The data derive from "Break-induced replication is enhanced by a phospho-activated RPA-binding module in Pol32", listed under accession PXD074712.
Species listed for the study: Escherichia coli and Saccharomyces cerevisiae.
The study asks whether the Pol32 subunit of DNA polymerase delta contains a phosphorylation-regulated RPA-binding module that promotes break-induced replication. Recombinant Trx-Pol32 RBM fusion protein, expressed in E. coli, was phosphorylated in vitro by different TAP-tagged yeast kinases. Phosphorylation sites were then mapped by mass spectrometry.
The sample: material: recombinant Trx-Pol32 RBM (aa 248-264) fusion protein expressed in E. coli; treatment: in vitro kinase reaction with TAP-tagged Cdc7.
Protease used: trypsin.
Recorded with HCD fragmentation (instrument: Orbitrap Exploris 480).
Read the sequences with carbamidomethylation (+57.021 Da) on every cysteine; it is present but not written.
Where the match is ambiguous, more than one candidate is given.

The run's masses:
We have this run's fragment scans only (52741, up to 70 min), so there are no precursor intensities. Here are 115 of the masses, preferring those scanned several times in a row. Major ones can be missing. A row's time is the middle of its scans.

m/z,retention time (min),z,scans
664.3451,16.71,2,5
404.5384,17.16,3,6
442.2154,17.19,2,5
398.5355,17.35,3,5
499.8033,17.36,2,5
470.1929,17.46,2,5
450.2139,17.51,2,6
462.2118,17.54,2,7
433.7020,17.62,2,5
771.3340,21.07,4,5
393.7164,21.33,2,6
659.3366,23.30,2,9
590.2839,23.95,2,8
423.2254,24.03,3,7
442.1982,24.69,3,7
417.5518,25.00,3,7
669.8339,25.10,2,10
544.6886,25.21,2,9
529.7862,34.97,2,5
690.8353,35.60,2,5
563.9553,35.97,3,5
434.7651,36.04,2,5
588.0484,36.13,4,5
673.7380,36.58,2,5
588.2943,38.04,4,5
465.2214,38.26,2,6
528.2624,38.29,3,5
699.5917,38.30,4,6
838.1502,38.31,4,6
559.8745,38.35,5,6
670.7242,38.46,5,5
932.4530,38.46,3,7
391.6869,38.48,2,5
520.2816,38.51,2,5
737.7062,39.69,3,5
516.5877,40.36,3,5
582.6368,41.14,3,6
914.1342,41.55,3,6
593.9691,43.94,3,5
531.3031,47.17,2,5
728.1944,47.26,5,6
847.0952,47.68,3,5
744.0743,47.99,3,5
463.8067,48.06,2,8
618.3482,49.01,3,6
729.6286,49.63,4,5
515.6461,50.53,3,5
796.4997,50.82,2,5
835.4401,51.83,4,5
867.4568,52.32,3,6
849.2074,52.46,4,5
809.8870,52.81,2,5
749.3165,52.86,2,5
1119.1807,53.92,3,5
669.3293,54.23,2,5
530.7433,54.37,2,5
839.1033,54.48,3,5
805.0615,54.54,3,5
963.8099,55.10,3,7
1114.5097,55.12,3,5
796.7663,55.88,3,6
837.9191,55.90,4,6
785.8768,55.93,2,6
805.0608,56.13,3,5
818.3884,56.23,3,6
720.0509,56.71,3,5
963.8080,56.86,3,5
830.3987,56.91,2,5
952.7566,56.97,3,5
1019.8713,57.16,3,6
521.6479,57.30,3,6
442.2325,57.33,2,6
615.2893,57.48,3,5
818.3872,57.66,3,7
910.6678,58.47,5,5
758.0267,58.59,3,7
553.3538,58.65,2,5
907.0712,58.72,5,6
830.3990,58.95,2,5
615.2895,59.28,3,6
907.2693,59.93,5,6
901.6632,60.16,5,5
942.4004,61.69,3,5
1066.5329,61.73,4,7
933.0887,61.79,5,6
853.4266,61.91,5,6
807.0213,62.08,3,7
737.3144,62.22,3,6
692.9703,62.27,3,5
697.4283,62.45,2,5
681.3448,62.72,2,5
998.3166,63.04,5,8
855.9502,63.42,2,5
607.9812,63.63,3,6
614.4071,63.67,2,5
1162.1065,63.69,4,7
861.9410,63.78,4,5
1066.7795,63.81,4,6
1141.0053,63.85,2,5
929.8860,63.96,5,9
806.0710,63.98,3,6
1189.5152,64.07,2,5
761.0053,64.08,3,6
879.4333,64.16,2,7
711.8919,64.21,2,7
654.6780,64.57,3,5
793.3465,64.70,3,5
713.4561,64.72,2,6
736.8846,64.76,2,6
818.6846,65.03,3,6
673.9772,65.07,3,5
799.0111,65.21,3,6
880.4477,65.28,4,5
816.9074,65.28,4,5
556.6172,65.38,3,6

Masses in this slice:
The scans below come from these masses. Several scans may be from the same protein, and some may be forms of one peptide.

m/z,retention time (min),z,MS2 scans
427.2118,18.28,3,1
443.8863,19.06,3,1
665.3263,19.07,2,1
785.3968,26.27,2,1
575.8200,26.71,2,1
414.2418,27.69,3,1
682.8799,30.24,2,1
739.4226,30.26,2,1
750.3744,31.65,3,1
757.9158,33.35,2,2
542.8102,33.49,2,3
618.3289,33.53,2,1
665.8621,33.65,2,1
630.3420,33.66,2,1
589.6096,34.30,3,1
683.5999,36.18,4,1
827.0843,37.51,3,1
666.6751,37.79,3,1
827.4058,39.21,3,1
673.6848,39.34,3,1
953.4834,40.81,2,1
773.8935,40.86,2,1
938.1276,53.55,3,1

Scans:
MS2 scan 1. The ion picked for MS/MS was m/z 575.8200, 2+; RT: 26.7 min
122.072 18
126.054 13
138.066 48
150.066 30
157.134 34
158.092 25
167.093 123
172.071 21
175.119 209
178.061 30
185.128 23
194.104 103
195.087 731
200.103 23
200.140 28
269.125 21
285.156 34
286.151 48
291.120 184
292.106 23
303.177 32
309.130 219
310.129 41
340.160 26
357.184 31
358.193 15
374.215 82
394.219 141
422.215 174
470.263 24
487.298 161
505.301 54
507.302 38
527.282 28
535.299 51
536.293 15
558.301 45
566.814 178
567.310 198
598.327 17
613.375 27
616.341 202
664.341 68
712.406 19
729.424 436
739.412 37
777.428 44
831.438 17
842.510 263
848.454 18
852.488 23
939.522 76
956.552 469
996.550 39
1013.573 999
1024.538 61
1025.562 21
Explained peaks: 175.119 -> y1+ | 303.177 -> y2+ | 374.215 -> y3+ | 487.298 -> y4+ | 616.341 -> y5+ | 729.424 -> y6+ | 842.510 -> y7+ | 956.552 -> y8+ | 1013.573 -> y9+ | 195.087 -> b2+ | 309.130 -> b3+ | 422.215 -> b4+ | 535.299 -> b5+ | 664.341 -> b6+ | 777.428 -> b7+ | 848.454 -> b8+ | 158.092 -> y1-NH3+ | 286.151 -> y2-NH3+ | 357.184 -> y3-NH3+ | 598.327 -> y5-H2O+ | 939.522 -> y8-NH3+ | 996.550 -> y9-NH3+ | 291.120 -> b3-H2O+ | 292.106 -> b3-NH3+ | 831.438 -> b8-NH3+ | 167.093 -> a2+ | 394.219 -> a4+ | 507.302 -> a5+ | 566.814 -> parent-H2O++ | 567.310 -> parent-NH3++ | 157.134 -> int(IA-CO) | 172.071 -> int(GN) | 185.128 -> int(IA) | 200.103 -> int(AQ) | 285.156 -> int(GNI) | 470.263 -> int(NILE)
Proposed sequence: HGNILEIAQR
Probability: 0.99
Source protein: Bifunctional polymyxin resistance protein ArnA (arnA, P77398)

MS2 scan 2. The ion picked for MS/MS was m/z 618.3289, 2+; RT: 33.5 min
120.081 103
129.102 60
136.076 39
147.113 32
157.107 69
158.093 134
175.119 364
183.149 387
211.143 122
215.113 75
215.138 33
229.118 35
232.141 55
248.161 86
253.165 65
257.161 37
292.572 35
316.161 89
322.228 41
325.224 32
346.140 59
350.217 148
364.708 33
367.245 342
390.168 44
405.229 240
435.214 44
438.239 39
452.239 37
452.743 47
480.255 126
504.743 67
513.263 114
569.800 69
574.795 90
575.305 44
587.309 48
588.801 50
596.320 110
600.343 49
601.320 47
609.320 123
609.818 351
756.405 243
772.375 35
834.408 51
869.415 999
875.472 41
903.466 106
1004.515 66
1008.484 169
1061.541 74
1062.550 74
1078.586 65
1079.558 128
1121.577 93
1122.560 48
Explained peaks: 175.119 -> y1+ | 232.141 -> y2+ | 480.255 -> y4+ | 772.375 -> y6+ | 869.415 -> y7+ | 435.214 -> y7++ | 513.263 -> y8++ | 569.800 -> y9++ | 211.143 -> b2+ | 367.245 -> b3+ | 756.405 -> b6+ | 903.466 -> b7+ | 452.239 -> b7++ | 1004.515 -> b8+ | 1061.541 -> b9+ | 157.107 -> y1-H2O+ | 158.093 -> y1-NH3+ | 215.113 -> y2-NH3+ | 316.161 -> y3-NH3+ | 1008.484 -> y8-NH3+ | 504.743 -> y8-NH3++ | 1121.577 -> y9-NH3+ | 350.217 -> b3-NH3+ | 183.149 -> a2+ | 875.472 -> a7+ | 609.320 -> parent-H2O++ | 609.818 -> parent-NH3++ | 390.168 -> int(PYE) | 120.081 -> immonium F | 136.076 -> immonium Y | 1062.550 -> b9+ 13C
Proposed sequence: PIRPYEFTGR
Probability: 0.99
Source protein: Sulfite reductase [NADPH] hemoprotein beta-component (cysI, Q8X7U2)

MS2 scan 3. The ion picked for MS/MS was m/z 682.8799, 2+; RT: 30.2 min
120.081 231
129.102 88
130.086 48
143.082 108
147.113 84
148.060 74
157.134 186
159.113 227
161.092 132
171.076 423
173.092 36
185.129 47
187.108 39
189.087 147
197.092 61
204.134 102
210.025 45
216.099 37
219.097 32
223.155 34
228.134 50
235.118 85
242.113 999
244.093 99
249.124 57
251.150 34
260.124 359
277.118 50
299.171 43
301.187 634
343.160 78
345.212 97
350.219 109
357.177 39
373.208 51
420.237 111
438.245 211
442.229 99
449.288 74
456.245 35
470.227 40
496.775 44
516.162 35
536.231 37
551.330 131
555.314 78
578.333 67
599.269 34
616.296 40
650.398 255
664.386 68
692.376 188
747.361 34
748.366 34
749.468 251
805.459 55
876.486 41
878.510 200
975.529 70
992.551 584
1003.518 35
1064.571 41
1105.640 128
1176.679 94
Explained peaks: 147.113 -> y1+ | 204.134 -> y2+ | 301.187 -> y3+ | 438.245 -> y4+ | 551.330 -> y5+ | 650.398 -> y6+ | 749.468 -> y7+ | 878.510 -> y8+ | 992.551 -> y9+ | 496.775 -> y9++ | 1105.640 -> y10+ | 1176.679 -> y11+ | 189.087 -> b2+ | 260.124 -> b3+ | 373.208 -> b4+ | 616.296 -> b6+ | 1064.571 -> b10+ | 129.102 -> y1-H2O+ | 130.086 -> y1-NH3+ | 187.108 -> y2-NH3+ | 420.237 -> y4-H2O+ | 975.529 -> y9-NH3+ | 171.076 -> b2-H2O+ | 242.113 -> b3-H2O+ | 470.227 -> b5-NH3+ | 599.269 -> b6-NH3+ | 161.092 -> a2+ | 345.212 -> a4+ | 157.134 -> int(AI-CO) | 173.092 -> int(TA) | 185.129 -> int(AI) | 216.099 -> int(NE-CO) | 223.155 -> int(LH-CO) | 228.134 -> int(IN) | 235.118 -> int(HP) | 244.093 -> int(NE) | 251.150 -> int(LH) | 299.171 -> int(AIN) | 343.160 -> int(NEV) | 350.219 -> int(VLH) | 357.177 -> int(INE) | 442.229 -> int(NEVV) | 449.288 -> int(VVLH) | 456.245 -> int(INEV)
Proposed sequence: STAINEVVLHPGK
Probability: 0.99
Source protein: NAD kinase (nadK, P58057)

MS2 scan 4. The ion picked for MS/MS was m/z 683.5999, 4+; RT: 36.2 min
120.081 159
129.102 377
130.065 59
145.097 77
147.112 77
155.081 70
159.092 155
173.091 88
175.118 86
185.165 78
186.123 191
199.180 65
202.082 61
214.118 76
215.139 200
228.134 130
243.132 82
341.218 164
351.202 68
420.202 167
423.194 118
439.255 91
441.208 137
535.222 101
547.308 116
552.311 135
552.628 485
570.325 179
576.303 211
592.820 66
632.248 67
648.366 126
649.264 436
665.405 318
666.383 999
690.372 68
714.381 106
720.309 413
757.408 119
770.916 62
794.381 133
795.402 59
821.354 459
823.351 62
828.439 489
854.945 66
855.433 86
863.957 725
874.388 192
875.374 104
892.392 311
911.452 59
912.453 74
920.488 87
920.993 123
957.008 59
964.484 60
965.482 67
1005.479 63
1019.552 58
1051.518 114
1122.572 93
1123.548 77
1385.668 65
Explained peaks: 175.118 -> y1+ | 420.202 -> y3+ | 535.222 -> y4+ | 649.264 -> y5+ | 720.309 -> y6+ | 821.354 -> y7+ | 892.392 -> y8+ | 1005.479 -> y9+ | 214.118 -> b2+ | 592.820 -> b10++ | 714.381 -> b13++ | 770.916 -> b14++ | 828.439 -> b15++ | 552.628 -> b15+++ | 863.957 -> b16++ | 576.303 -> b16+++ | 920.488 -> b17++ | 632.248 -> y5-NH3+ | 874.388 -> y8-H2O+ | 875.374 -> y8-NH3+ | 854.945 -> b16-H2O++ | 855.433 -> b16-NH3++ | 186.123 -> a2+ | 145.097 -> int(AT-CO) | 155.081 -> int(AT-H2O) | 173.091 -> int(AT) | 920.993 -> b17++ 13C
Proposed sequence: NVKPVHQMLHSVGLDALATANDMNR
Probability: 0.99
Source protein: Sulfite reductase [NADPH] hemoprotein beta-component (cysI, Q8X7U2)

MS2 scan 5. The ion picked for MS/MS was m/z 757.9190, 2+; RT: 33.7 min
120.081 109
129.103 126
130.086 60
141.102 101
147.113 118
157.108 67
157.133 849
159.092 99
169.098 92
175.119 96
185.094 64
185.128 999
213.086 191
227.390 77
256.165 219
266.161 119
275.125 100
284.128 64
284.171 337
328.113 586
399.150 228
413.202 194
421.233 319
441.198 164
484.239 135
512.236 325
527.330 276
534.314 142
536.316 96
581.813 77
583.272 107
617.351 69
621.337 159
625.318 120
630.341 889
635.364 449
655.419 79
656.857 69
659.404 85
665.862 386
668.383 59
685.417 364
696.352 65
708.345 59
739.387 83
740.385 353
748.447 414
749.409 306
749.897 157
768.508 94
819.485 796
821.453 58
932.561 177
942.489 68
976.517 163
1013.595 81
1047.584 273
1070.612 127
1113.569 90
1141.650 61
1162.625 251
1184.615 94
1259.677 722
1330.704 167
Explained peaks: 147.113 -> y1+ | 284.171 -> y2+ | 421.233 -> y3+ | 534.314 -> y4+ | 635.364 -> y5+ | 748.447 -> y6+ | 819.485 -> y7+ | 932.561 -> y8+ | 1047.584 -> y9+ | 1162.625 -> y10+ | 581.813 -> y10++ | 1259.677 -> y11+ | 630.341 -> y11++ | 1330.704 -> y12+ | 665.862 -> y12++ | 185.128 -> b2+ | 256.165 -> b3+ | 583.272 -> b6+ | 696.352 -> b7+ | 129.103 -> y1-H2O+ | 130.086 -> y1-NH3+ | 266.161 -> y2-H2O+ | 617.351 -> y5-H2O+ | 621.337 -> y11-H2O++ | 656.857 -> y12-H2O++ | 157.133 -> a2+ | 749.409 -> parent-NH3++ | 141.102 -> int(AP-CO) | 169.098 -> int(AP) | 185.094 -> int(PD-CO) | 213.086 -> int(PD) | 275.125 -> int(HH) | 328.113 -> int(PDD) | 399.150 -> int(APDD) | 441.198 -> int(PDDI) | 512.236 -> int(PDDIA) | 625.318 -> int(PDDIAI)
Proposed sequence: AIAPDDIAITLHHK
Probability: 0.99
Source protein: Bifunctional polymyxin resistance protein ArnA (arnA, P77398)

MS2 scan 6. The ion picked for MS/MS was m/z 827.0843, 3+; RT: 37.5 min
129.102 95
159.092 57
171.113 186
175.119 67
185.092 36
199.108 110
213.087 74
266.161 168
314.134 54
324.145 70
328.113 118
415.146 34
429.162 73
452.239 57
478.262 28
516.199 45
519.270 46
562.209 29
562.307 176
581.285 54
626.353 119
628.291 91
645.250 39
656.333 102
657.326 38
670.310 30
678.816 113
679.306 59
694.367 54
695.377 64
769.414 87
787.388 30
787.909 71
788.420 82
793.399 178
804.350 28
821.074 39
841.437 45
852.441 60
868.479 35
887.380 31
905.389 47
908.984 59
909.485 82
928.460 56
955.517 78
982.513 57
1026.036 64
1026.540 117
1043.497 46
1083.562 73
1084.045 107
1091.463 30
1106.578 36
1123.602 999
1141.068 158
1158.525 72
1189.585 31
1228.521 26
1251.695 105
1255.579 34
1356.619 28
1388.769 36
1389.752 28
Explained peaks: 175.119 -> y1+ | 519.270 -> y4+ | 656.333 -> y5+ | 769.414 -> y6+ | 868.479 -> y7+ | 955.517 -> y8+ | 478.262 -> y8++ | 1026.540 -> y9+ | 1123.602 -> y10+ | 562.307 -> y10++ | 1251.695 -> y11+ | 626.353 -> y11++ | 1388.769 -> y12+ | 787.909 -> y13++ | 852.441 -> y14++ | 908.984 -> y15++ | 982.513 -> y16++ | 1026.036 -> y17++ | 1083.562 -> y18++ | 1141.068 -> y19++ | 1189.585 -> y20++ | 793.399 -> y20+++ | 199.108 -> b2+ | 314.134 -> b3+ | 429.162 -> b4+ | 516.199 -> b5+ | 905.389 -> b8+ | 1091.463 -> b9+ | 1228.521 -> b10+ | 1356.619 -> b11+ | 678.816 -> b11++ | 1106.578 -> y10-NH3+ | 645.250 -> b6-H2O+ | 887.380 -> b8-H2O+ | 670.310 -> b11-NH3++ | 171.113 -> a2+ | 821.074 -> parent-H2O+++ | 185.092 -> int(PD-CO) | 213.087 -> int(PD) | 266.161 -> int(HK) | 324.145 -> int(WH) | 328.113 -> int(PDD) | 415.146 -> int(PDDS) | 452.239 -> int(WHK) | 581.285 -> int(EWHK) | 159.092 -> immonium W | 909.485 -> y15++ 13C
Proposed sequence: TPDDSFLEWHKPASVLHNMVR
Probability: 0.90
Source protein: Bifunctional polymyxin resistance protein ArnA (arnA, P77398)

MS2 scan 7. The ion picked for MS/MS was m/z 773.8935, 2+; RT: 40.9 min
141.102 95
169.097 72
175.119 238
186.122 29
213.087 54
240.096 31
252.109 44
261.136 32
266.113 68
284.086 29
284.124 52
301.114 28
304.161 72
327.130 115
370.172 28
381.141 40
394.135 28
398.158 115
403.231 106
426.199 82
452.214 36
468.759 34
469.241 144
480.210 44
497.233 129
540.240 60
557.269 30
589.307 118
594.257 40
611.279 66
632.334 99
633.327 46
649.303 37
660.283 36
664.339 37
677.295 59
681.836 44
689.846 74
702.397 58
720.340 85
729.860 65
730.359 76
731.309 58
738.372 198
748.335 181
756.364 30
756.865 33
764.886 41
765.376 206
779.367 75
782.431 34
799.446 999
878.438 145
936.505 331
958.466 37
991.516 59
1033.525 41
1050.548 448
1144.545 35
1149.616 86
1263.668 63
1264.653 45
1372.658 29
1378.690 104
Explained peaks: 175.119 -> y1+ | 304.161 -> y2+ | 403.231 -> y3+ | 589.307 -> y4+ | 702.397 -> y5+ | 799.446 -> y6+ | 936.505 -> y7+ | 468.759 -> y7++ | 1050.548 -> y8+ | 1149.616 -> y9+ | 1263.668 -> y10+ | 632.334 -> y10++ | 1378.690 -> y11+ | 689.846 -> y11++ | 738.372 -> y12++ | 169.097 -> b2+ | 284.124 -> b3+ | 497.233 -> b5+ | 611.279 -> b6+ | 748.335 -> b7+ | 958.466 -> b9+ | 1144.545 -> b10+ | 1372.658 -> b12+ | 1033.525 -> y8-NH3+ | 729.860 -> y12-NH3++ | 266.113 -> b3-H2O+ | 381.141 -> b4-NH3+ | 480.210 -> b5-NH3+ | 594.257 -> b6-NH3+ | 731.309 -> b7-NH3+ | 141.102 -> a2+ | 469.241 -> a5+ | 720.340 -> a7+ | 764.886 -> parent-H2O++ | 765.376 -> parent-NH3++ | 213.087 -> int(PD) | 252.109 -> int(NH) | 327.130 -> int(PDN) | 426.199 -> int(PDNV) | 540.240 -> int(PDNVN) | 730.359 -> y12-NH3++ 13C
Proposed sequence: APDNVNHPLWVER
Probability: 0.99
Source protein: Bifunctional polymyxin resistance protein ArnA (arnA, P77398)

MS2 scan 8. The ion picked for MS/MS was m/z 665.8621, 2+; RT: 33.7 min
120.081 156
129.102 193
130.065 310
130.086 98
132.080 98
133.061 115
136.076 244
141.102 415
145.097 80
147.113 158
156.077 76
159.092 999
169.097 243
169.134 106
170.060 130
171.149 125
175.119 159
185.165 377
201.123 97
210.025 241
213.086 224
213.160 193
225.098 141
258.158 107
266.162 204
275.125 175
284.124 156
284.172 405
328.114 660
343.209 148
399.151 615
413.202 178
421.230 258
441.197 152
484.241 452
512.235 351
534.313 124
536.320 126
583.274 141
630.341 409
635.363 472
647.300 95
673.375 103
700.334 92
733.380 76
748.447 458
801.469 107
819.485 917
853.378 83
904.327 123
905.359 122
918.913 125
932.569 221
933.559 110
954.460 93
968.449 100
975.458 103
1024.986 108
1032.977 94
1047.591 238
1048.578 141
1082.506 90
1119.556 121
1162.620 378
Against scan 5, the neutral mass is about 184.11 Da lighter. Recurring here: scan 5's y4+, y5+, y6+, y7+, y8+, y9+, y10+ and y11++. Moved by the same mass: scan 5's b6+ to 399.151 (b4+ here), b7+ to 512.235 (b5+ here).
Explained peaks: 147.113 -> y1+ | 284.172 -> y2+ | 421.230 -> y3+ | 534.313 -> y4+ | 635.363 -> y5+ | 748.447 -> y6+ | 819.485 -> y7+ | 932.569 -> y8+ | 1047.591 -> y9+ | 1162.620 -> y10+ | 630.341 -> y11++ | 169.097 -> b2+ | 284.124 -> b3+ | 399.151 -> b4+ | 512.235 -> b5+ | 583.274 -> b6+ | 129.102 -> y1-H2O+ | 130.086 -> y1-NH3+ | 266.162 -> y2-H2O+ | 801.469 -> y7-H2O+ | 141.102 -> a2+ | 484.241 -> a5+ | 213.086 -> int(PD) | 275.125 -> int(HH) | 328.114 -> int(PDD) | 441.197 -> int(PDDI)
Proposed sequence: APDDIAITLHHK
Probability: 0.99
Source protein: Bifunctional polymyxin resistance protein ArnA (arnA, P77398)

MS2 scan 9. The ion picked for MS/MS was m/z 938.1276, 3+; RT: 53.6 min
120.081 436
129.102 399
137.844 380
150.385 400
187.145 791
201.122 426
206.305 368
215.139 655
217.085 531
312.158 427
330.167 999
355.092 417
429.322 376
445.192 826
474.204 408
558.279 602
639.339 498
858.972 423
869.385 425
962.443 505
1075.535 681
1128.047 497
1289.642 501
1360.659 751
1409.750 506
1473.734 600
Explained peaks: 639.339 -> y5+ | 962.443 -> y8+ | 1075.535 -> y9+ | 1289.642 -> y11+ | 1360.659 -> y12+ | 1473.734 -> y13+ | 1128.047 -> y20++ | 215.139 -> b2+ | 330.167 -> b3+ | 558.279 -> b5+ | 129.102 -> y1-H2O+ | 312.158 -> b3-H2O+ | 187.145 -> a2+ | 201.122 -> int(IS) | 445.192 -> int(TDLD)
Proposed sequence: LTDLDPDNAQQQLADVLEGHYISEK
Probability: 0.90
Source protein: NAD kinase (nadK, P58057)

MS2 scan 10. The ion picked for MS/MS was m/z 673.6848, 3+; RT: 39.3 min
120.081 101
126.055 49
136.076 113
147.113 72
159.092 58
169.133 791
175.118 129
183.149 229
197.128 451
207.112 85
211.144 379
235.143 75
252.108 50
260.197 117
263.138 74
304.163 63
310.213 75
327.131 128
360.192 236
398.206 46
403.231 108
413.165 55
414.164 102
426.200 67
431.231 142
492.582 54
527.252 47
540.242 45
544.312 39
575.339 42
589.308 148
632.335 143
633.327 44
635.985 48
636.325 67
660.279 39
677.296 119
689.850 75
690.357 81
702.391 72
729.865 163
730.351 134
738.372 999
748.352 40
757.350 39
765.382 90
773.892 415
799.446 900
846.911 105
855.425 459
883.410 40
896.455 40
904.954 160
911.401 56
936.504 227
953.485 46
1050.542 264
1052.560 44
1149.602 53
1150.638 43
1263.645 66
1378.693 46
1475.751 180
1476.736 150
Compared with scan 7, the neutral mass is about 472.26 Da heavier. The peaks in common include scan 7's y7+, y8+, y9+, y10+, y10++, y11+, y11++ and y12++.
Explained peaks: 175.118 -> y1+ | 304.163 -> y2+ | 403.231 -> y3+ | 589.308 -> y4+ | 702.391 -> y5+ | 799.446 -> y6+ | 936.504 -> y7+ | 1050.542 -> y8+ | 1149.602 -> y9+ | 1263.645 -> y10+ | 632.335 -> y10++ | 1378.693 -> y11+ | 689.850 -> y11++ | 1475.751 -> y12+ | 738.372 -> y12++ | 773.892 -> y13++ | 855.425 -> y14++ | 904.954 -> y15++ | 953.485 -> y16++ | 211.144 -> b2+ | 310.213 -> b3+ | 544.312 -> b5+ | 729.865 -> y12-NH3++ | 765.382 -> y13-NH3++ | 846.911 -> y14-NH3++ | 896.455 -> y15-NH3++ | 183.149 -> a2+ | 169.133 -> int(PV-CO) | 197.128 -> int(PV) | 235.143 -> int(VY-CO) | 252.108 -> int(NH) | 263.138 -> int(VY) | 327.131 -> int(PDN) | 360.192 -> int(PVY) | 426.200 -> int(PDNV) | 431.231 -> int(PVYA) | 540.242 -> int(PDNVN) | 677.296 -> int(PDNVNH) | 136.076 -> immonium Y | 159.092 -> immonium W | 690.357 -> y11++ 13C
Proposed sequence: IPVYAPDNVNHPLWVER
Probability: 0.99
Source protein: Bifunctional polymyxin resistance protein ArnA (arnA, P77398)

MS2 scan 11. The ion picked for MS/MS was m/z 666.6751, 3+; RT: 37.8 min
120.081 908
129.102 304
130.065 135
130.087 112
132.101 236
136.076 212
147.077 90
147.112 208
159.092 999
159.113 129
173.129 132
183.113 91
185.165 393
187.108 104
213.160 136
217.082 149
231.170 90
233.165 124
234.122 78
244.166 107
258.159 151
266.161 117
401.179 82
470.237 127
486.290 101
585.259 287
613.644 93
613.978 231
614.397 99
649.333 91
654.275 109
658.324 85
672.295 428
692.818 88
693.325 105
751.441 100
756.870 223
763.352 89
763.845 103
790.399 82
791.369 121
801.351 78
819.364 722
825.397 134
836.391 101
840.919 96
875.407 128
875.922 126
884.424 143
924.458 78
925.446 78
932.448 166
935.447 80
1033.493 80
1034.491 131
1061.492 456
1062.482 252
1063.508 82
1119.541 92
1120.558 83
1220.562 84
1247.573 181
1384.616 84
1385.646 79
Explained peaks: 132.101 -> y1+ | 231.170 -> y2+ | 486.290 -> y5+ | 614.397 -> y6+ | 751.441 -> y7+ | 258.159 -> b2+ | 470.237 -> b4+ | 585.259 -> b5+ | 672.295 -> b6+ | 819.364 -> b7+ | 932.448 -> b8+ | 1061.492 -> b9+ | 1247.573 -> b10+ | 1384.616 -> b11+ | 692.818 -> b11++ | 756.870 -> b12++ | 840.919 -> b14++ | 884.424 -> b15++ | 213.160 -> y2-H2O+ | 654.275 -> b6-H2O+ | 801.351 -> b7-H2O+ | 401.179 -> b7-H2O++ | 875.407 -> b15-H2O++ | 875.922 -> b15-NH3++ | 925.446 -> b16-NH3++ | 791.369 -> a7+ | 1033.493 -> a9+ | 159.113 -> int(SV-CO) | 187.108 -> int(SV) | 266.161 -> int(HK) | 120.081 -> immonium F | 159.092 -> immonium W | 693.325 -> b11++ 13C
Proposed sequence: RTPDDSFLEWHKPASVL
Probability: 0.99
Source protein: Bifunctional polymyxin resistance protein ArnA (arnA, P77398)

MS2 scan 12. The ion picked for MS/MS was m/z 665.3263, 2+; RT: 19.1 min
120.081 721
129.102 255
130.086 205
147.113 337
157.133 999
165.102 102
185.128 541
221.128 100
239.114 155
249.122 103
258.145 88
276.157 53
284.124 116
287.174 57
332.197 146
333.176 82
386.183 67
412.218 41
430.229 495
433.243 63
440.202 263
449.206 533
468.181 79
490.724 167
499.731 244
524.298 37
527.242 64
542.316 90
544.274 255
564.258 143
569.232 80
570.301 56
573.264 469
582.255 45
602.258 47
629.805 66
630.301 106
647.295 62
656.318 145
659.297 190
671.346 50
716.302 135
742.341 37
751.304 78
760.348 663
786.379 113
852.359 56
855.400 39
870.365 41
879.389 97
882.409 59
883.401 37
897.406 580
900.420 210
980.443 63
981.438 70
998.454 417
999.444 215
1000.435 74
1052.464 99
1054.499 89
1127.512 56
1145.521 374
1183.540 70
Explained peaks: 147.113 -> y1+ | 276.157 -> y2+ | 333.176 -> y3+ | 430.229 -> y4+ | 544.274 -> y5+ | 659.297 -> y6+ | 760.348 -> y7+ | 897.406 -> y8+ | 449.206 -> y8++ | 998.454 -> y9+ | 499.731 -> y9++ | 1145.521 -> y10+ | 573.264 -> y10++ | 629.805 -> y11++ | 185.128 -> b2+ | 332.197 -> b3+ | 433.243 -> b4+ | 570.301 -> b5+ | 671.346 -> b6+ | 786.379 -> b7+ | 900.420 -> b8+ | 1054.499 -> b10+ | 1183.540 -> b11+ | 129.102 -> y1-H2O+ | 130.086 -> y1-NH3+ | 258.145 -> y2-H2O+ | 412.218 -> y4-H2O+ | 527.242 -> y5-NH3+ | 742.341 -> y7-H2O+ | 879.389 -> y8-H2O+ | 440.202 -> y8-H2O++ | 1127.512 -> y10-H2O+ | 564.258 -> y10-H2O++ | 882.409 -> b8-H2O+ | 883.401 -> b8-NH3+ | 980.443 -> b9-NH3+ | 490.724 -> b9-NH3++ | 157.133 -> a2+ | 656.318 -> parent-H2O++ | 221.128 -> int(FT-CO) | 239.114 -> int(TH) | 249.122 -> int(FT) | 284.124 -> int(PGE) | 386.183 -> int(FTH) | 468.181 -> int(HTDN) | 120.081 -> immonium F
Proposed sequence: AIFTHTDNPGEK
Probability: 0.99
Source protein: Bifunctional polymyxin resistance protein ArnA (arnA, P77398)

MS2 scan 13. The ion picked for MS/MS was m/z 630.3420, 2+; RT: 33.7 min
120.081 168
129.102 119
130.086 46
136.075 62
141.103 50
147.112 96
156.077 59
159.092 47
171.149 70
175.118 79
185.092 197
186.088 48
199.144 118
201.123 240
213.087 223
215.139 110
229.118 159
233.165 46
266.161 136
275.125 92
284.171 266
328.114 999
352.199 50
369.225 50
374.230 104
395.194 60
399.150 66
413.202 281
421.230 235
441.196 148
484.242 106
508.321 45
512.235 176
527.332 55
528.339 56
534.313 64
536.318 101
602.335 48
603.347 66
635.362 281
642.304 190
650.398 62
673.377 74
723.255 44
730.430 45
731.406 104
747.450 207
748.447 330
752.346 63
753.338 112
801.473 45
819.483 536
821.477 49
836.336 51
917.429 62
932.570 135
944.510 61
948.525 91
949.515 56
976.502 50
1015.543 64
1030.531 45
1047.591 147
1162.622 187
Against scan 8, this peptide measures about 71.04 Da lighter. The peaks in common include that scan's y3+, y4+, y5+, y6+, y7+, y8+, y9+ and y10+. Shifted by that mass: scan 8's b3+ to 213.087 (b2+ here), b4+ to 328.114 (b3+ here), b5+ to 441.196 (b4+ here), b6+ to 512.235 (b5+ here).
Explained peaks: 147.112 -> y1+ | 284.171 -> y2+ | 421.230 -> y3+ | 534.313 -> y4+ | 635.362 -> y5+ | 748.447 -> y6+ | 819.483 -> y7+ | 932.570 -> y8+ | 1047.591 -> y9+ | 1162.622 -> y10+ | 213.087 -> b2+ | 328.114 -> b3+ | 441.196 -> b4+ | 512.235 -> b5+ | 976.502 -> b9+ | 129.102 -> y1-H2O+ | 130.086 -> y1-NH3+ | 266.161 -> y2-H2O+ | 730.430 -> y6-H2O+ | 801.473 -> y7-H2O+ | 185.092 -> a2+ | 413.202 -> a4+ | 484.242 -> a5+ | 201.123 -> int(DI-CO) | 215.139 -> int(IT) | 229.118 -> int(DI) | 275.125 -> int(HH) | 352.199 -> int(TLH)
Proposed sequence: PDDIAITLHHK
Probability: 0.99
Source protein: Bifunctional polymyxin resistance protein ArnA (arnA, P77398)

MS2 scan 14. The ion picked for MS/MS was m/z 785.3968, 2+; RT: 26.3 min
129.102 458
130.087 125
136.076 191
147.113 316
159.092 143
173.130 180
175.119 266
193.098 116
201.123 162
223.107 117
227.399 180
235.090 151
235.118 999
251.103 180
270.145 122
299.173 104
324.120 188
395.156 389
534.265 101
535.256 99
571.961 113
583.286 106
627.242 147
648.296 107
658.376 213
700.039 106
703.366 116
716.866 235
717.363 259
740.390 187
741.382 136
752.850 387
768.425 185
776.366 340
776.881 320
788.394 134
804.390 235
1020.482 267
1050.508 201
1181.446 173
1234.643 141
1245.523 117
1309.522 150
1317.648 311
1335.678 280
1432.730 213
Explained peaks: 175.119 -> y1+ | 1050.508 -> y8+ | 1335.678 -> y11+ | 1432.730 -> y12+ | 716.866 -> y12++ | 235.118 -> b2+ | 776.881 -> parent-NH3++ | 270.145 -> int(PTA) | 136.076 -> immonium Y | 717.363 -> y12++ 13C
Proposed sequence: HPTALTTHEMLYR
Probability: 0.90
Source protein: NAD kinase (nadK, P58057)

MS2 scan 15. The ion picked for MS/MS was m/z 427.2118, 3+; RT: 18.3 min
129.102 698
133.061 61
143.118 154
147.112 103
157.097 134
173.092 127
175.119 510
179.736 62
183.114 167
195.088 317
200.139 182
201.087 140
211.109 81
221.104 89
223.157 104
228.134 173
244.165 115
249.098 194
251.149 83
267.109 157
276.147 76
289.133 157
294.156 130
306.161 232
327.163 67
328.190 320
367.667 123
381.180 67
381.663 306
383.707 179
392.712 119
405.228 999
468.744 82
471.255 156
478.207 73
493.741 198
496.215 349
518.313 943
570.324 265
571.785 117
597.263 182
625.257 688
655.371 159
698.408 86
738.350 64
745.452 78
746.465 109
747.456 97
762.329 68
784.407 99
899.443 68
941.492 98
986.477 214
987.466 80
Explained peaks: 175.119 -> y1+ | 306.161 -> y2+ | 405.228 -> y3+ | 518.313 -> y4+ | 655.371 -> y5+ | 328.190 -> y5++ | 784.407 -> y6+ | 392.712 -> y6++ | 899.443 -> y7+ | 986.477 -> y8+ | 493.741 -> y8++ | 571.785 -> y10++ | 195.088 -> b2+ | 294.156 -> b3+ | 496.215 -> b5+ | 625.257 -> b6+ | 381.663 -> b7++ | 289.133 -> y2-NH3+ | 251.149 -> y4-NH3++ | 383.707 -> y6-H2O++ | 276.147 -> b3-H2O+ | 478.207 -> b5-H2O+ | 597.263 -> a6+ | 129.102 -> int(GV-CO) | 157.097 -> int(GV) | 249.098 -> int(EH-H2O) | 267.109 -> int(EH)
Proposed sequence: HGVSDEHIVMR
Probability: 0.99
Source protein: Sulfite reductase [NADPH] hemoprotein beta-component (cysI, Q8X7U2)

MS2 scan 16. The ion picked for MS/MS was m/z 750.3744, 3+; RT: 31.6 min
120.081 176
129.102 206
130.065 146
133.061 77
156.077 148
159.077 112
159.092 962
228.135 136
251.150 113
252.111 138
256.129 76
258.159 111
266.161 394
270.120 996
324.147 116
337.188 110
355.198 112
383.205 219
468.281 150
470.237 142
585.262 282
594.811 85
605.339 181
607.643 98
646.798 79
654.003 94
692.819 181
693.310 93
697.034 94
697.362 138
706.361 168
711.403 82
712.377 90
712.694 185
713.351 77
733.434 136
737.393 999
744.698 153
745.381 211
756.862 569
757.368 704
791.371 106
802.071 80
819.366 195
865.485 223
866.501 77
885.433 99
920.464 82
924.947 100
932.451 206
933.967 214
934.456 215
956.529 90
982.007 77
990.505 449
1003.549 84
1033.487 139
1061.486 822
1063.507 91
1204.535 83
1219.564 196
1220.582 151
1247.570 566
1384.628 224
Relative to scan 11, the neutral mass is about 251.10 Da heavier. Recurring here: that scan's b5+, b7+, b8+, b9+, b10+, b11+, b11++ and b12++. Shifted by that mass: that scan's y1+ to 383.205 (y3+ here), y5+ to 737.393 (y7+ here), y6+ to 865.485 (y8+ here).
Explained peaks: 133.061 -> y1+ | 270.120 -> y2+ | 383.205 -> y3+ | 737.393 -> y7+ | 865.485 -> y8+ | 594.811 -> y10++ | 258.159 -> b2+ | 470.237 -> b4+ | 585.262 -> b5+ | 819.366 -> b7+ | 932.451 -> b8+ | 1061.486 -> b9+ | 1247.570 -> b10+ | 1384.628 -> b11+ | 692.819 -> b11++ | 756.862 -> b12++ | 933.967 -> b16++ | 990.505 -> b17++ | 252.111 -> y2-H2O+ | 924.947 -> b16-H2O++ | 791.371 -> a7+ | 744.698 -> parent-NH3+++ | 159.077 -> int(AS) | 251.150 -> int(LH) | 256.129 -> int(PAS) | 266.161 -> int(HK) | 324.147 -> int(WH) | 355.198 -> int(PASV) | 468.281 -> int(PASVL) | 605.339 -> int(PASVLH) | 120.081 -> immonium F | 159.092 -> immonium W | 757.368 -> b12++ 13C
Proposed sequence: RTPDDSFLEWHKPASVLHN
Probability: 0.99
Source protein: Bifunctional polymyxin resistance protein ArnA (arnA, P77398)

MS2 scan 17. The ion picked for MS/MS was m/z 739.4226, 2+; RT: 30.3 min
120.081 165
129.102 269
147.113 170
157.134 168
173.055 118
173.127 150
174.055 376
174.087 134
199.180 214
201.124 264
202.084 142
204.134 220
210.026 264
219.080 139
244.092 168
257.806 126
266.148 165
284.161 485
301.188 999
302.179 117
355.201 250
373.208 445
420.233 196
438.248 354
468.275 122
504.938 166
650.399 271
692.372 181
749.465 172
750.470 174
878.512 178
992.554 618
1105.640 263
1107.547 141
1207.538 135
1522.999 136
Against scan 3, this peptide measures about 113.09 Da heavier. Shared peaks include scan 3's y2+, y3+, y4+, y6+, y7+, y8+, y9+ and y10+. Moved by the same mass: scan 3's b3+ to 373.208 (b4+ here).
Explained peaks: 147.113 -> y1+ | 204.134 -> y2+ | 301.188 -> y3+ | 438.248 -> y4+ | 650.399 -> y6+ | 749.465 -> y7+ | 878.512 -> y8+ | 992.554 -> y9+ | 1105.640 -> y10+ | 201.124 -> b2+ | 373.208 -> b4+ | 129.102 -> y1-H2O+ | 420.233 -> y4-H2O+ | 284.161 -> b3-H2O+ | 355.201 -> b4-H2O+ | 173.127 -> a2+ | 244.092 -> int(NE)
Proposed sequence: ISTAINEVVLHPGK
Probability: 0.99
Source protein: NAD kinase (nadK, P58057)

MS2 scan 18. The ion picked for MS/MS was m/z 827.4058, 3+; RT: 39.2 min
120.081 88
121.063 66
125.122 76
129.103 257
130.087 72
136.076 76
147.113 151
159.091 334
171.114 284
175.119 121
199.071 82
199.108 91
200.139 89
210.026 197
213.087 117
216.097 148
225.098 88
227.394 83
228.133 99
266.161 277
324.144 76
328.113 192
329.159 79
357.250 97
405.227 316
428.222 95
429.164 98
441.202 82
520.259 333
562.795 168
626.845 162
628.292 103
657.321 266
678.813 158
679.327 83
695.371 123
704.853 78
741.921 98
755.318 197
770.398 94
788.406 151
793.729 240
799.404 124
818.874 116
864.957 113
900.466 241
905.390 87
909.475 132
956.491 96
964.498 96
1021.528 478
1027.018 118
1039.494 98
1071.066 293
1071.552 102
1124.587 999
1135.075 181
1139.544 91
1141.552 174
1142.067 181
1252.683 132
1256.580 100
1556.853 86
Against scan 6, this peptide measures about 0.96 Da heavier. The peaks in common include that scan's b2+, b4+, b8+, b11++ and y1+. Moved by the same mass, divided by the ion's charge: scan 6's y8+ to 956.491, y10+ to 1124.587, y10++ to 562.795, y11+ to 1252.683, y11++ to 626.845.
Explained peaks: 175.119 -> y1+ | 405.227 -> y3+ | 520.259 -> y4+ | 657.321 -> y5+ | 329.159 -> y5++ | 770.398 -> y6+ | 956.491 -> y8+ | 1124.587 -> y10+ | 562.795 -> y10++ | 1252.683 -> y11+ | 626.845 -> y11++ | 695.371 -> y12++ | 788.406 -> y13++ | 909.475 -> y15++ | 1141.552 -> y19++ | 199.108 -> b2+ | 429.164 -> b4+ | 905.390 -> b8+ | 678.813 -> b11++ | 900.466 -> y15-H2O++ | 171.114 -> a2+ | 213.087 -> int(PD) | 266.161 -> int(HK) | 324.144 -> int(WH) | 328.113 -> int(PDD) | 120.081 -> immonium F | 159.091 -> immonium W
Proposed sequence: TPDDSFLEWHKPASVLHN(+0.98)MVR
Probability: 0.98
Source protein: Bifunctional polymyxin resistance protein ArnA (arnA, P77398)

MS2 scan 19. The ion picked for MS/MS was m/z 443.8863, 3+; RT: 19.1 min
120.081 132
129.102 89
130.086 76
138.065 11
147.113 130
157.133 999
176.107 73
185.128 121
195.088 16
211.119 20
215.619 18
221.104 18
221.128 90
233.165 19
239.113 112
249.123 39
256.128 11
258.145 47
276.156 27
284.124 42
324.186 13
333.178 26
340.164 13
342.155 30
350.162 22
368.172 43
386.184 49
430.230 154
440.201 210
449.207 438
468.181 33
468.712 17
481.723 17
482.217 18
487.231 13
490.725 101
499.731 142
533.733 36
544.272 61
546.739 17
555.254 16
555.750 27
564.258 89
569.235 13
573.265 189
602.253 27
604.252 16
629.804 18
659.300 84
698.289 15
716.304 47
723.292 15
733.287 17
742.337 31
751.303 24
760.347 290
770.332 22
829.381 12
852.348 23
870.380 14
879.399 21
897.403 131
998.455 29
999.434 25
Same neutral mass as scan 12, in a different charge state and at about the same time. The peaks in common include that scan's y6+, y7+, y8+, y8++, y9+, y9++, y10++ and y11++.
Explained peaks: 147.113 -> y1+ | 276.156 -> y2+ | 333.178 -> y3+ | 430.230 -> y4+ | 215.619 -> y4++ | 544.272 -> y5+ | 659.300 -> y6+ | 760.347 -> y7+ | 897.403 -> y8+ | 449.207 -> y8++ | 998.455 -> y9+ | 499.731 -> y9++ | 573.265 -> y10++ | 629.804 -> y11++ | 185.128 -> b2+ | 129.102 -> y1-H2O+ | 130.086 -> y1-NH3+ | 258.145 -> y2-H2O+ | 742.337 -> y7-H2O+ | 879.399 -> y8-H2O+ | 440.201 -> y8-H2O++ | 564.258 -> y10-H2O++ | 490.725 -> b9-NH3++ | 157.133 -> a2+ | 211.119 -> int(TH-CO) | 221.104 -> int(TH-H2O) | 221.128 -> int(FT-CO) | 239.113 -> int(TH) | 249.123 -> int(FT) | 284.124 -> int(PGE) | 340.164 -> int(THT) | 368.172 -> int(FTH-H2O) | 386.184 -> int(FTH) | 468.181 -> int(HTDN) | 487.231 -> int(FTHT) | 120.081 -> immonium F
Proposed sequence: AIFTHTDNPGEK
Probability: 0.99
Source protein: Bifunctional polymyxin resistance protein ArnA (arnA, P77398)

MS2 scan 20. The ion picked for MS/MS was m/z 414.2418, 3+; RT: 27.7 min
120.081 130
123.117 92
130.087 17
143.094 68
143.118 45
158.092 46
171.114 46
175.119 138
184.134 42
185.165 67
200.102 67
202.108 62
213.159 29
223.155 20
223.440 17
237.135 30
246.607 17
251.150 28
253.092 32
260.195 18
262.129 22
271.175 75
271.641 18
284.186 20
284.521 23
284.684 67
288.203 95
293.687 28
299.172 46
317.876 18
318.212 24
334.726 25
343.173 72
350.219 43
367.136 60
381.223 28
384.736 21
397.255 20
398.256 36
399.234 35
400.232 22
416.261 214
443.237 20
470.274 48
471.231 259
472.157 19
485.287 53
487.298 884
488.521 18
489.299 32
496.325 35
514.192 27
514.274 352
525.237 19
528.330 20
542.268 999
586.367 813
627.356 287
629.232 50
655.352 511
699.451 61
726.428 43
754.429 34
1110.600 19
Explained peaks: 175.119 -> y1+ | 288.203 -> y2+ | 416.261 -> y3+ | 487.298 -> y4+ | 586.367 -> y5+ | 293.687 -> y5++ | 699.451 -> y6+ | 343.173 -> b3+ | 471.231 -> b5+ | 542.268 -> b6+ | 271.641 -> b6++ | 655.352 -> b7+ | 158.092 -> y1-NH3+ | 271.175 -> y2-NH3+ | 399.234 -> y3-NH3+ | 470.274 -> y4-NH3+ | 525.237 -> b6-NH3+ | 443.237 -> a5+ | 514.274 -> a6+ | 627.356 -> a7+ | 143.118 -> int(VA-CO) | 171.114 -> int(VA) | 185.165 -> int(IV-CO) | 200.102 -> int(AQ) | 213.159 -> int(IV) | 299.172 -> int(VAQ)
Proposed sequence: RADAGAIVAQLR
Probability: 0.99
Source protein: Bifunctional polymyxin resistance protein ArnA (arnA, P77398)

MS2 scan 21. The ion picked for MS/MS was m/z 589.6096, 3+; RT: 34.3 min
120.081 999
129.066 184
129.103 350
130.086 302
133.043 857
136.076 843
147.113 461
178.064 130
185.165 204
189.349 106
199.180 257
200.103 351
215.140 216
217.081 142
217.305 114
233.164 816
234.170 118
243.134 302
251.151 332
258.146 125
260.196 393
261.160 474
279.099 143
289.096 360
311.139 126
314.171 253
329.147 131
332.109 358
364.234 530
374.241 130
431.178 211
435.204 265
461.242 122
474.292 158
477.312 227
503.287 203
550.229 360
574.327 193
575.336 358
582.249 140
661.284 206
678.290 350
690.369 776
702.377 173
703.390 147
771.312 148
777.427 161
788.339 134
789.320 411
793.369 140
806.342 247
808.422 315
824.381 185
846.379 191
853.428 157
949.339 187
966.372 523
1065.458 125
Explained peaks: 147.113 -> y1+ | 435.204 -> y3+ | 550.229 -> y4+ | 678.290 -> y5+ | 806.342 -> y6+ | 966.372 -> y7+ | 1065.458 -> y8+ | 261.160 -> b2+ | 374.241 -> b3+ | 503.287 -> b4+ | 574.327 -> b5+ | 702.377 -> b6+ | 129.103 -> y1-H2O+ | 130.086 -> y1-NH3+ | 258.146 -> y2-NH3+ | 788.339 -> y6-H2O+ | 789.320 -> y6-NH3+ | 949.339 -> y7-NH3+ | 233.164 -> a2+ | 314.171 -> int(LEA) | 329.147 -> int(EAQ) | 120.081 -> immonium F | 133.043 -> immonium C(cam) | 234.170 -> a2+ 13C
Proposed sequence: FLLEAQVCQQDCQK
Probability: 0.99
Source protein: NAD kinase (nadK, P58057)

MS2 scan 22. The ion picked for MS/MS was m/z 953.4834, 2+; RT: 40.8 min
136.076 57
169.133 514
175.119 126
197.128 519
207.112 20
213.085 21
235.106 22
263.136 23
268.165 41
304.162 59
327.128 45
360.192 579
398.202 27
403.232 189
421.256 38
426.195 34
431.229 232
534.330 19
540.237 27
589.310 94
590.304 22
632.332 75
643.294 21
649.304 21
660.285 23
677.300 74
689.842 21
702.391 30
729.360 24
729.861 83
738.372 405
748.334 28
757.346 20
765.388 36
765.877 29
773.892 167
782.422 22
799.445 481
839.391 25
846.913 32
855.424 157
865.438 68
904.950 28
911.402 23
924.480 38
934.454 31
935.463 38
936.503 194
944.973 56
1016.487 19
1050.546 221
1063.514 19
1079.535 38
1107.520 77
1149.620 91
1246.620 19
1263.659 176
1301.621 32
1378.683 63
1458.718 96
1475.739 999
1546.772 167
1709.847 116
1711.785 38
Compared with scan 10, the neutral mass is about 113.08 Da lighter. Recurring here: scan 10's y10++, y11+, y11++, y12+, y12++, y13++, y14++ and y15++. Shifted by that mass: that scan's b3+ to 197.128 (b2+ here), b5+ to 431.229 (b4+ here).
Explained peaks: 175.119 -> y1+ | 304.162 -> y2+ | 403.232 -> y3+ | 589.310 -> y4+ | 702.391 -> y5+ | 799.445 -> y6+ | 936.503 -> y7+ | 1050.546 -> y8+ | 1149.620 -> y9+ | 1263.659 -> y10+ | 632.332 -> y10++ | 1378.683 -> y11+ | 689.842 -> y11++ | 1475.739 -> y12+ | 738.372 -> y12++ | 1546.772 -> y13+ | 773.892 -> y13++ | 1709.847 -> y14+ | 855.424 -> y14++ | 904.950 -> y15++ | 197.128 -> b2+ | 360.192 -> b3+ | 431.229 -> b4+ | 757.346 -> b7+ | 1107.520 -> b10+ | 782.422 -> y6-NH3+ | 1458.718 -> y12-NH3+ | 729.360 -> y12-H2O++ | 729.861 -> y12-NH3++ | 846.913 -> y14-NH3++ | 839.391 -> b8-NH3+ | 169.133 -> a2+ | 944.973 -> parent-NH3++ | 207.112 -> int(YA-CO) | 213.085 -> int(PD) | 235.106 -> int(YA) | 327.128 -> int(PDN) | 426.195 -> int(PDNV) | 540.237 -> int(PDNVN) | 677.300 -> int(PDNVNH) | 136.076 -> immonium Y
Proposed sequence: PVYAPDNVNHPLWVER
Probability: 0.99
Source protein: Bifunctional polymyxin resistance protein ArnA (arnA, P77398)

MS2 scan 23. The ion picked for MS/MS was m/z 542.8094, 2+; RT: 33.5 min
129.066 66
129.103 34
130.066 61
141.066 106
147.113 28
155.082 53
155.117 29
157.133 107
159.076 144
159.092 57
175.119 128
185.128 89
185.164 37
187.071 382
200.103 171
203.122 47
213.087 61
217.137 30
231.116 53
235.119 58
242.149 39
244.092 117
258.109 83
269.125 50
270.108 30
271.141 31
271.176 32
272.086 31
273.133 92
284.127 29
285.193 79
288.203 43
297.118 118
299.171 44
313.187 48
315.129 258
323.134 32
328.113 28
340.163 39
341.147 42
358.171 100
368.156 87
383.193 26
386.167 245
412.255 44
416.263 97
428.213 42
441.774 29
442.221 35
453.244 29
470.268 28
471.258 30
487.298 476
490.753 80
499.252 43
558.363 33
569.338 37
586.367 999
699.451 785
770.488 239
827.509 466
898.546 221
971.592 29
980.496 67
Relative to scan 20, this peptide measures about 156.10 Da lighter. Recurring here: that scan's y1+, y2+, y3+, y4+, y5+ and y6+. Shifted by that mass: that scan's b3+ to 187.071 (b2+ here), b5+ to 315.129 (b4+ here), b6+ to 386.167 (b5+ here), b7+ to 499.252 (b6+ here).
Explained peaks: 175.119 -> y1+ | 288.203 -> y2+ | 416.263 -> y3+ | 487.298 -> y4+ | 586.367 -> y5+ | 699.451 -> y6+ | 770.488 -> y7+ | 827.509 -> y8+ | 898.546 -> y9+ | 187.071 -> b2+ | 258.109 -> b3+ | 315.129 -> b4+ | 386.167 -> b5+ | 499.252 -> b6+ | 271.176 -> y2-NH3+ | 470.268 -> y4-NH3+ | 569.338 -> y5-NH3+ | 297.118 -> b4-H2O+ | 368.156 -> b5-H2O+ | 159.076 -> a2+ | 358.171 -> a5+ | 471.258 -> a6+ | 129.066 -> int(AG) | 157.133 -> int(AI-CO) | 185.128 -> int(AI) | 200.103 -> int(AQ) | 242.149 -> int(QL) | 244.092 -> int(DAG) | 299.171 -> int(VAQ) | 313.187 -> int(AQL) | 412.255 -> int(IVAQ)
Proposed sequence: ADAGAIVAQLR
Probability: 0.99
Source protein: Bifunctional polymyxin resistance protein ArnA (arnA, P77398)

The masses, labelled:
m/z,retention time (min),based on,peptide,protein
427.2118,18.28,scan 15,HGVSDEHIVMR,cysI
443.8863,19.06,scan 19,AIFTHTDNPGEK,arnA
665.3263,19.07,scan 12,AIFTHTDNPGEK,arnA
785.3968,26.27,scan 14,HPTALTTHEMLYR,nadK
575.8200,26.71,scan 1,HGNILEIAQR,arnA
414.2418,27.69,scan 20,RADAGAIVAQLR,arnA
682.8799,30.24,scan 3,STAINEVVLHPGK,nadK
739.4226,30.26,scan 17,ISTAINEVVLHPGK,nadK
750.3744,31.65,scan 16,RTPDDSFLEWHKPASVLHN,arnA
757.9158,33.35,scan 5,AIAPDDIAITLHHK,arnA
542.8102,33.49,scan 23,ADAGAIVAQLR,arnA
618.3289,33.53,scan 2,PIRPYEFTGR,cysI
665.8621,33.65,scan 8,APDDIAITLHHK,arnA
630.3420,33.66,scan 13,PDDIAITLHHK,arnA
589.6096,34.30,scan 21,FLLEAQVCQQDCQK,nadK
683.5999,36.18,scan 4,NVKPVHQMLHSVGLDALATANDMNR,cysI
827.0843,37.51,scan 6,TPDDSFLEWHKPASVLHNMVR,arnA
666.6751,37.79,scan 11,RTPDDSFLEWHKPASVL,arnA
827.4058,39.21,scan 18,TPDDSFLEWHKPASVLHN(+0.98)MVR,arnA
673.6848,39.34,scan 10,IPVYAPDNVNHPLWVER,arnA
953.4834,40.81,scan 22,PVYAPDNVNHPLWVER,arnA
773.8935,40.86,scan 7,APDNVNHPLWVER,arnA
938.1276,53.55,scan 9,LTDLDPDNAQQQLADVLEGHYISEK,nadK

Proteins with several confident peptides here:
- Scans 1, 5, 6, 7, 8, 10, 11, 12, 13, 16, 18, 19, 20, 22 and 23: 13 peptides of Bifunctional polymyxin resistance protein ArnA (arnA, P77398). These scans cover residues 28-39, 54-70, 138-149, 151-164, 182-191 and 201-222 of its 660 residues.
- Scans 2, 4 and 15: 3 peptides of Sulfite reductase [NADPH] hemoprotein beta-component (cysI, Q8X7U2). These scans cover residues 129-153, 333-342 and 465-475 of its 570 residues.
- Scans 3, 9, 14, 17 and 21: 5 peptides of NAD kinase (nadK, P58057). These scans cover residues 16-28, 101-125, 127-140 and 142-155 of its 292 residues.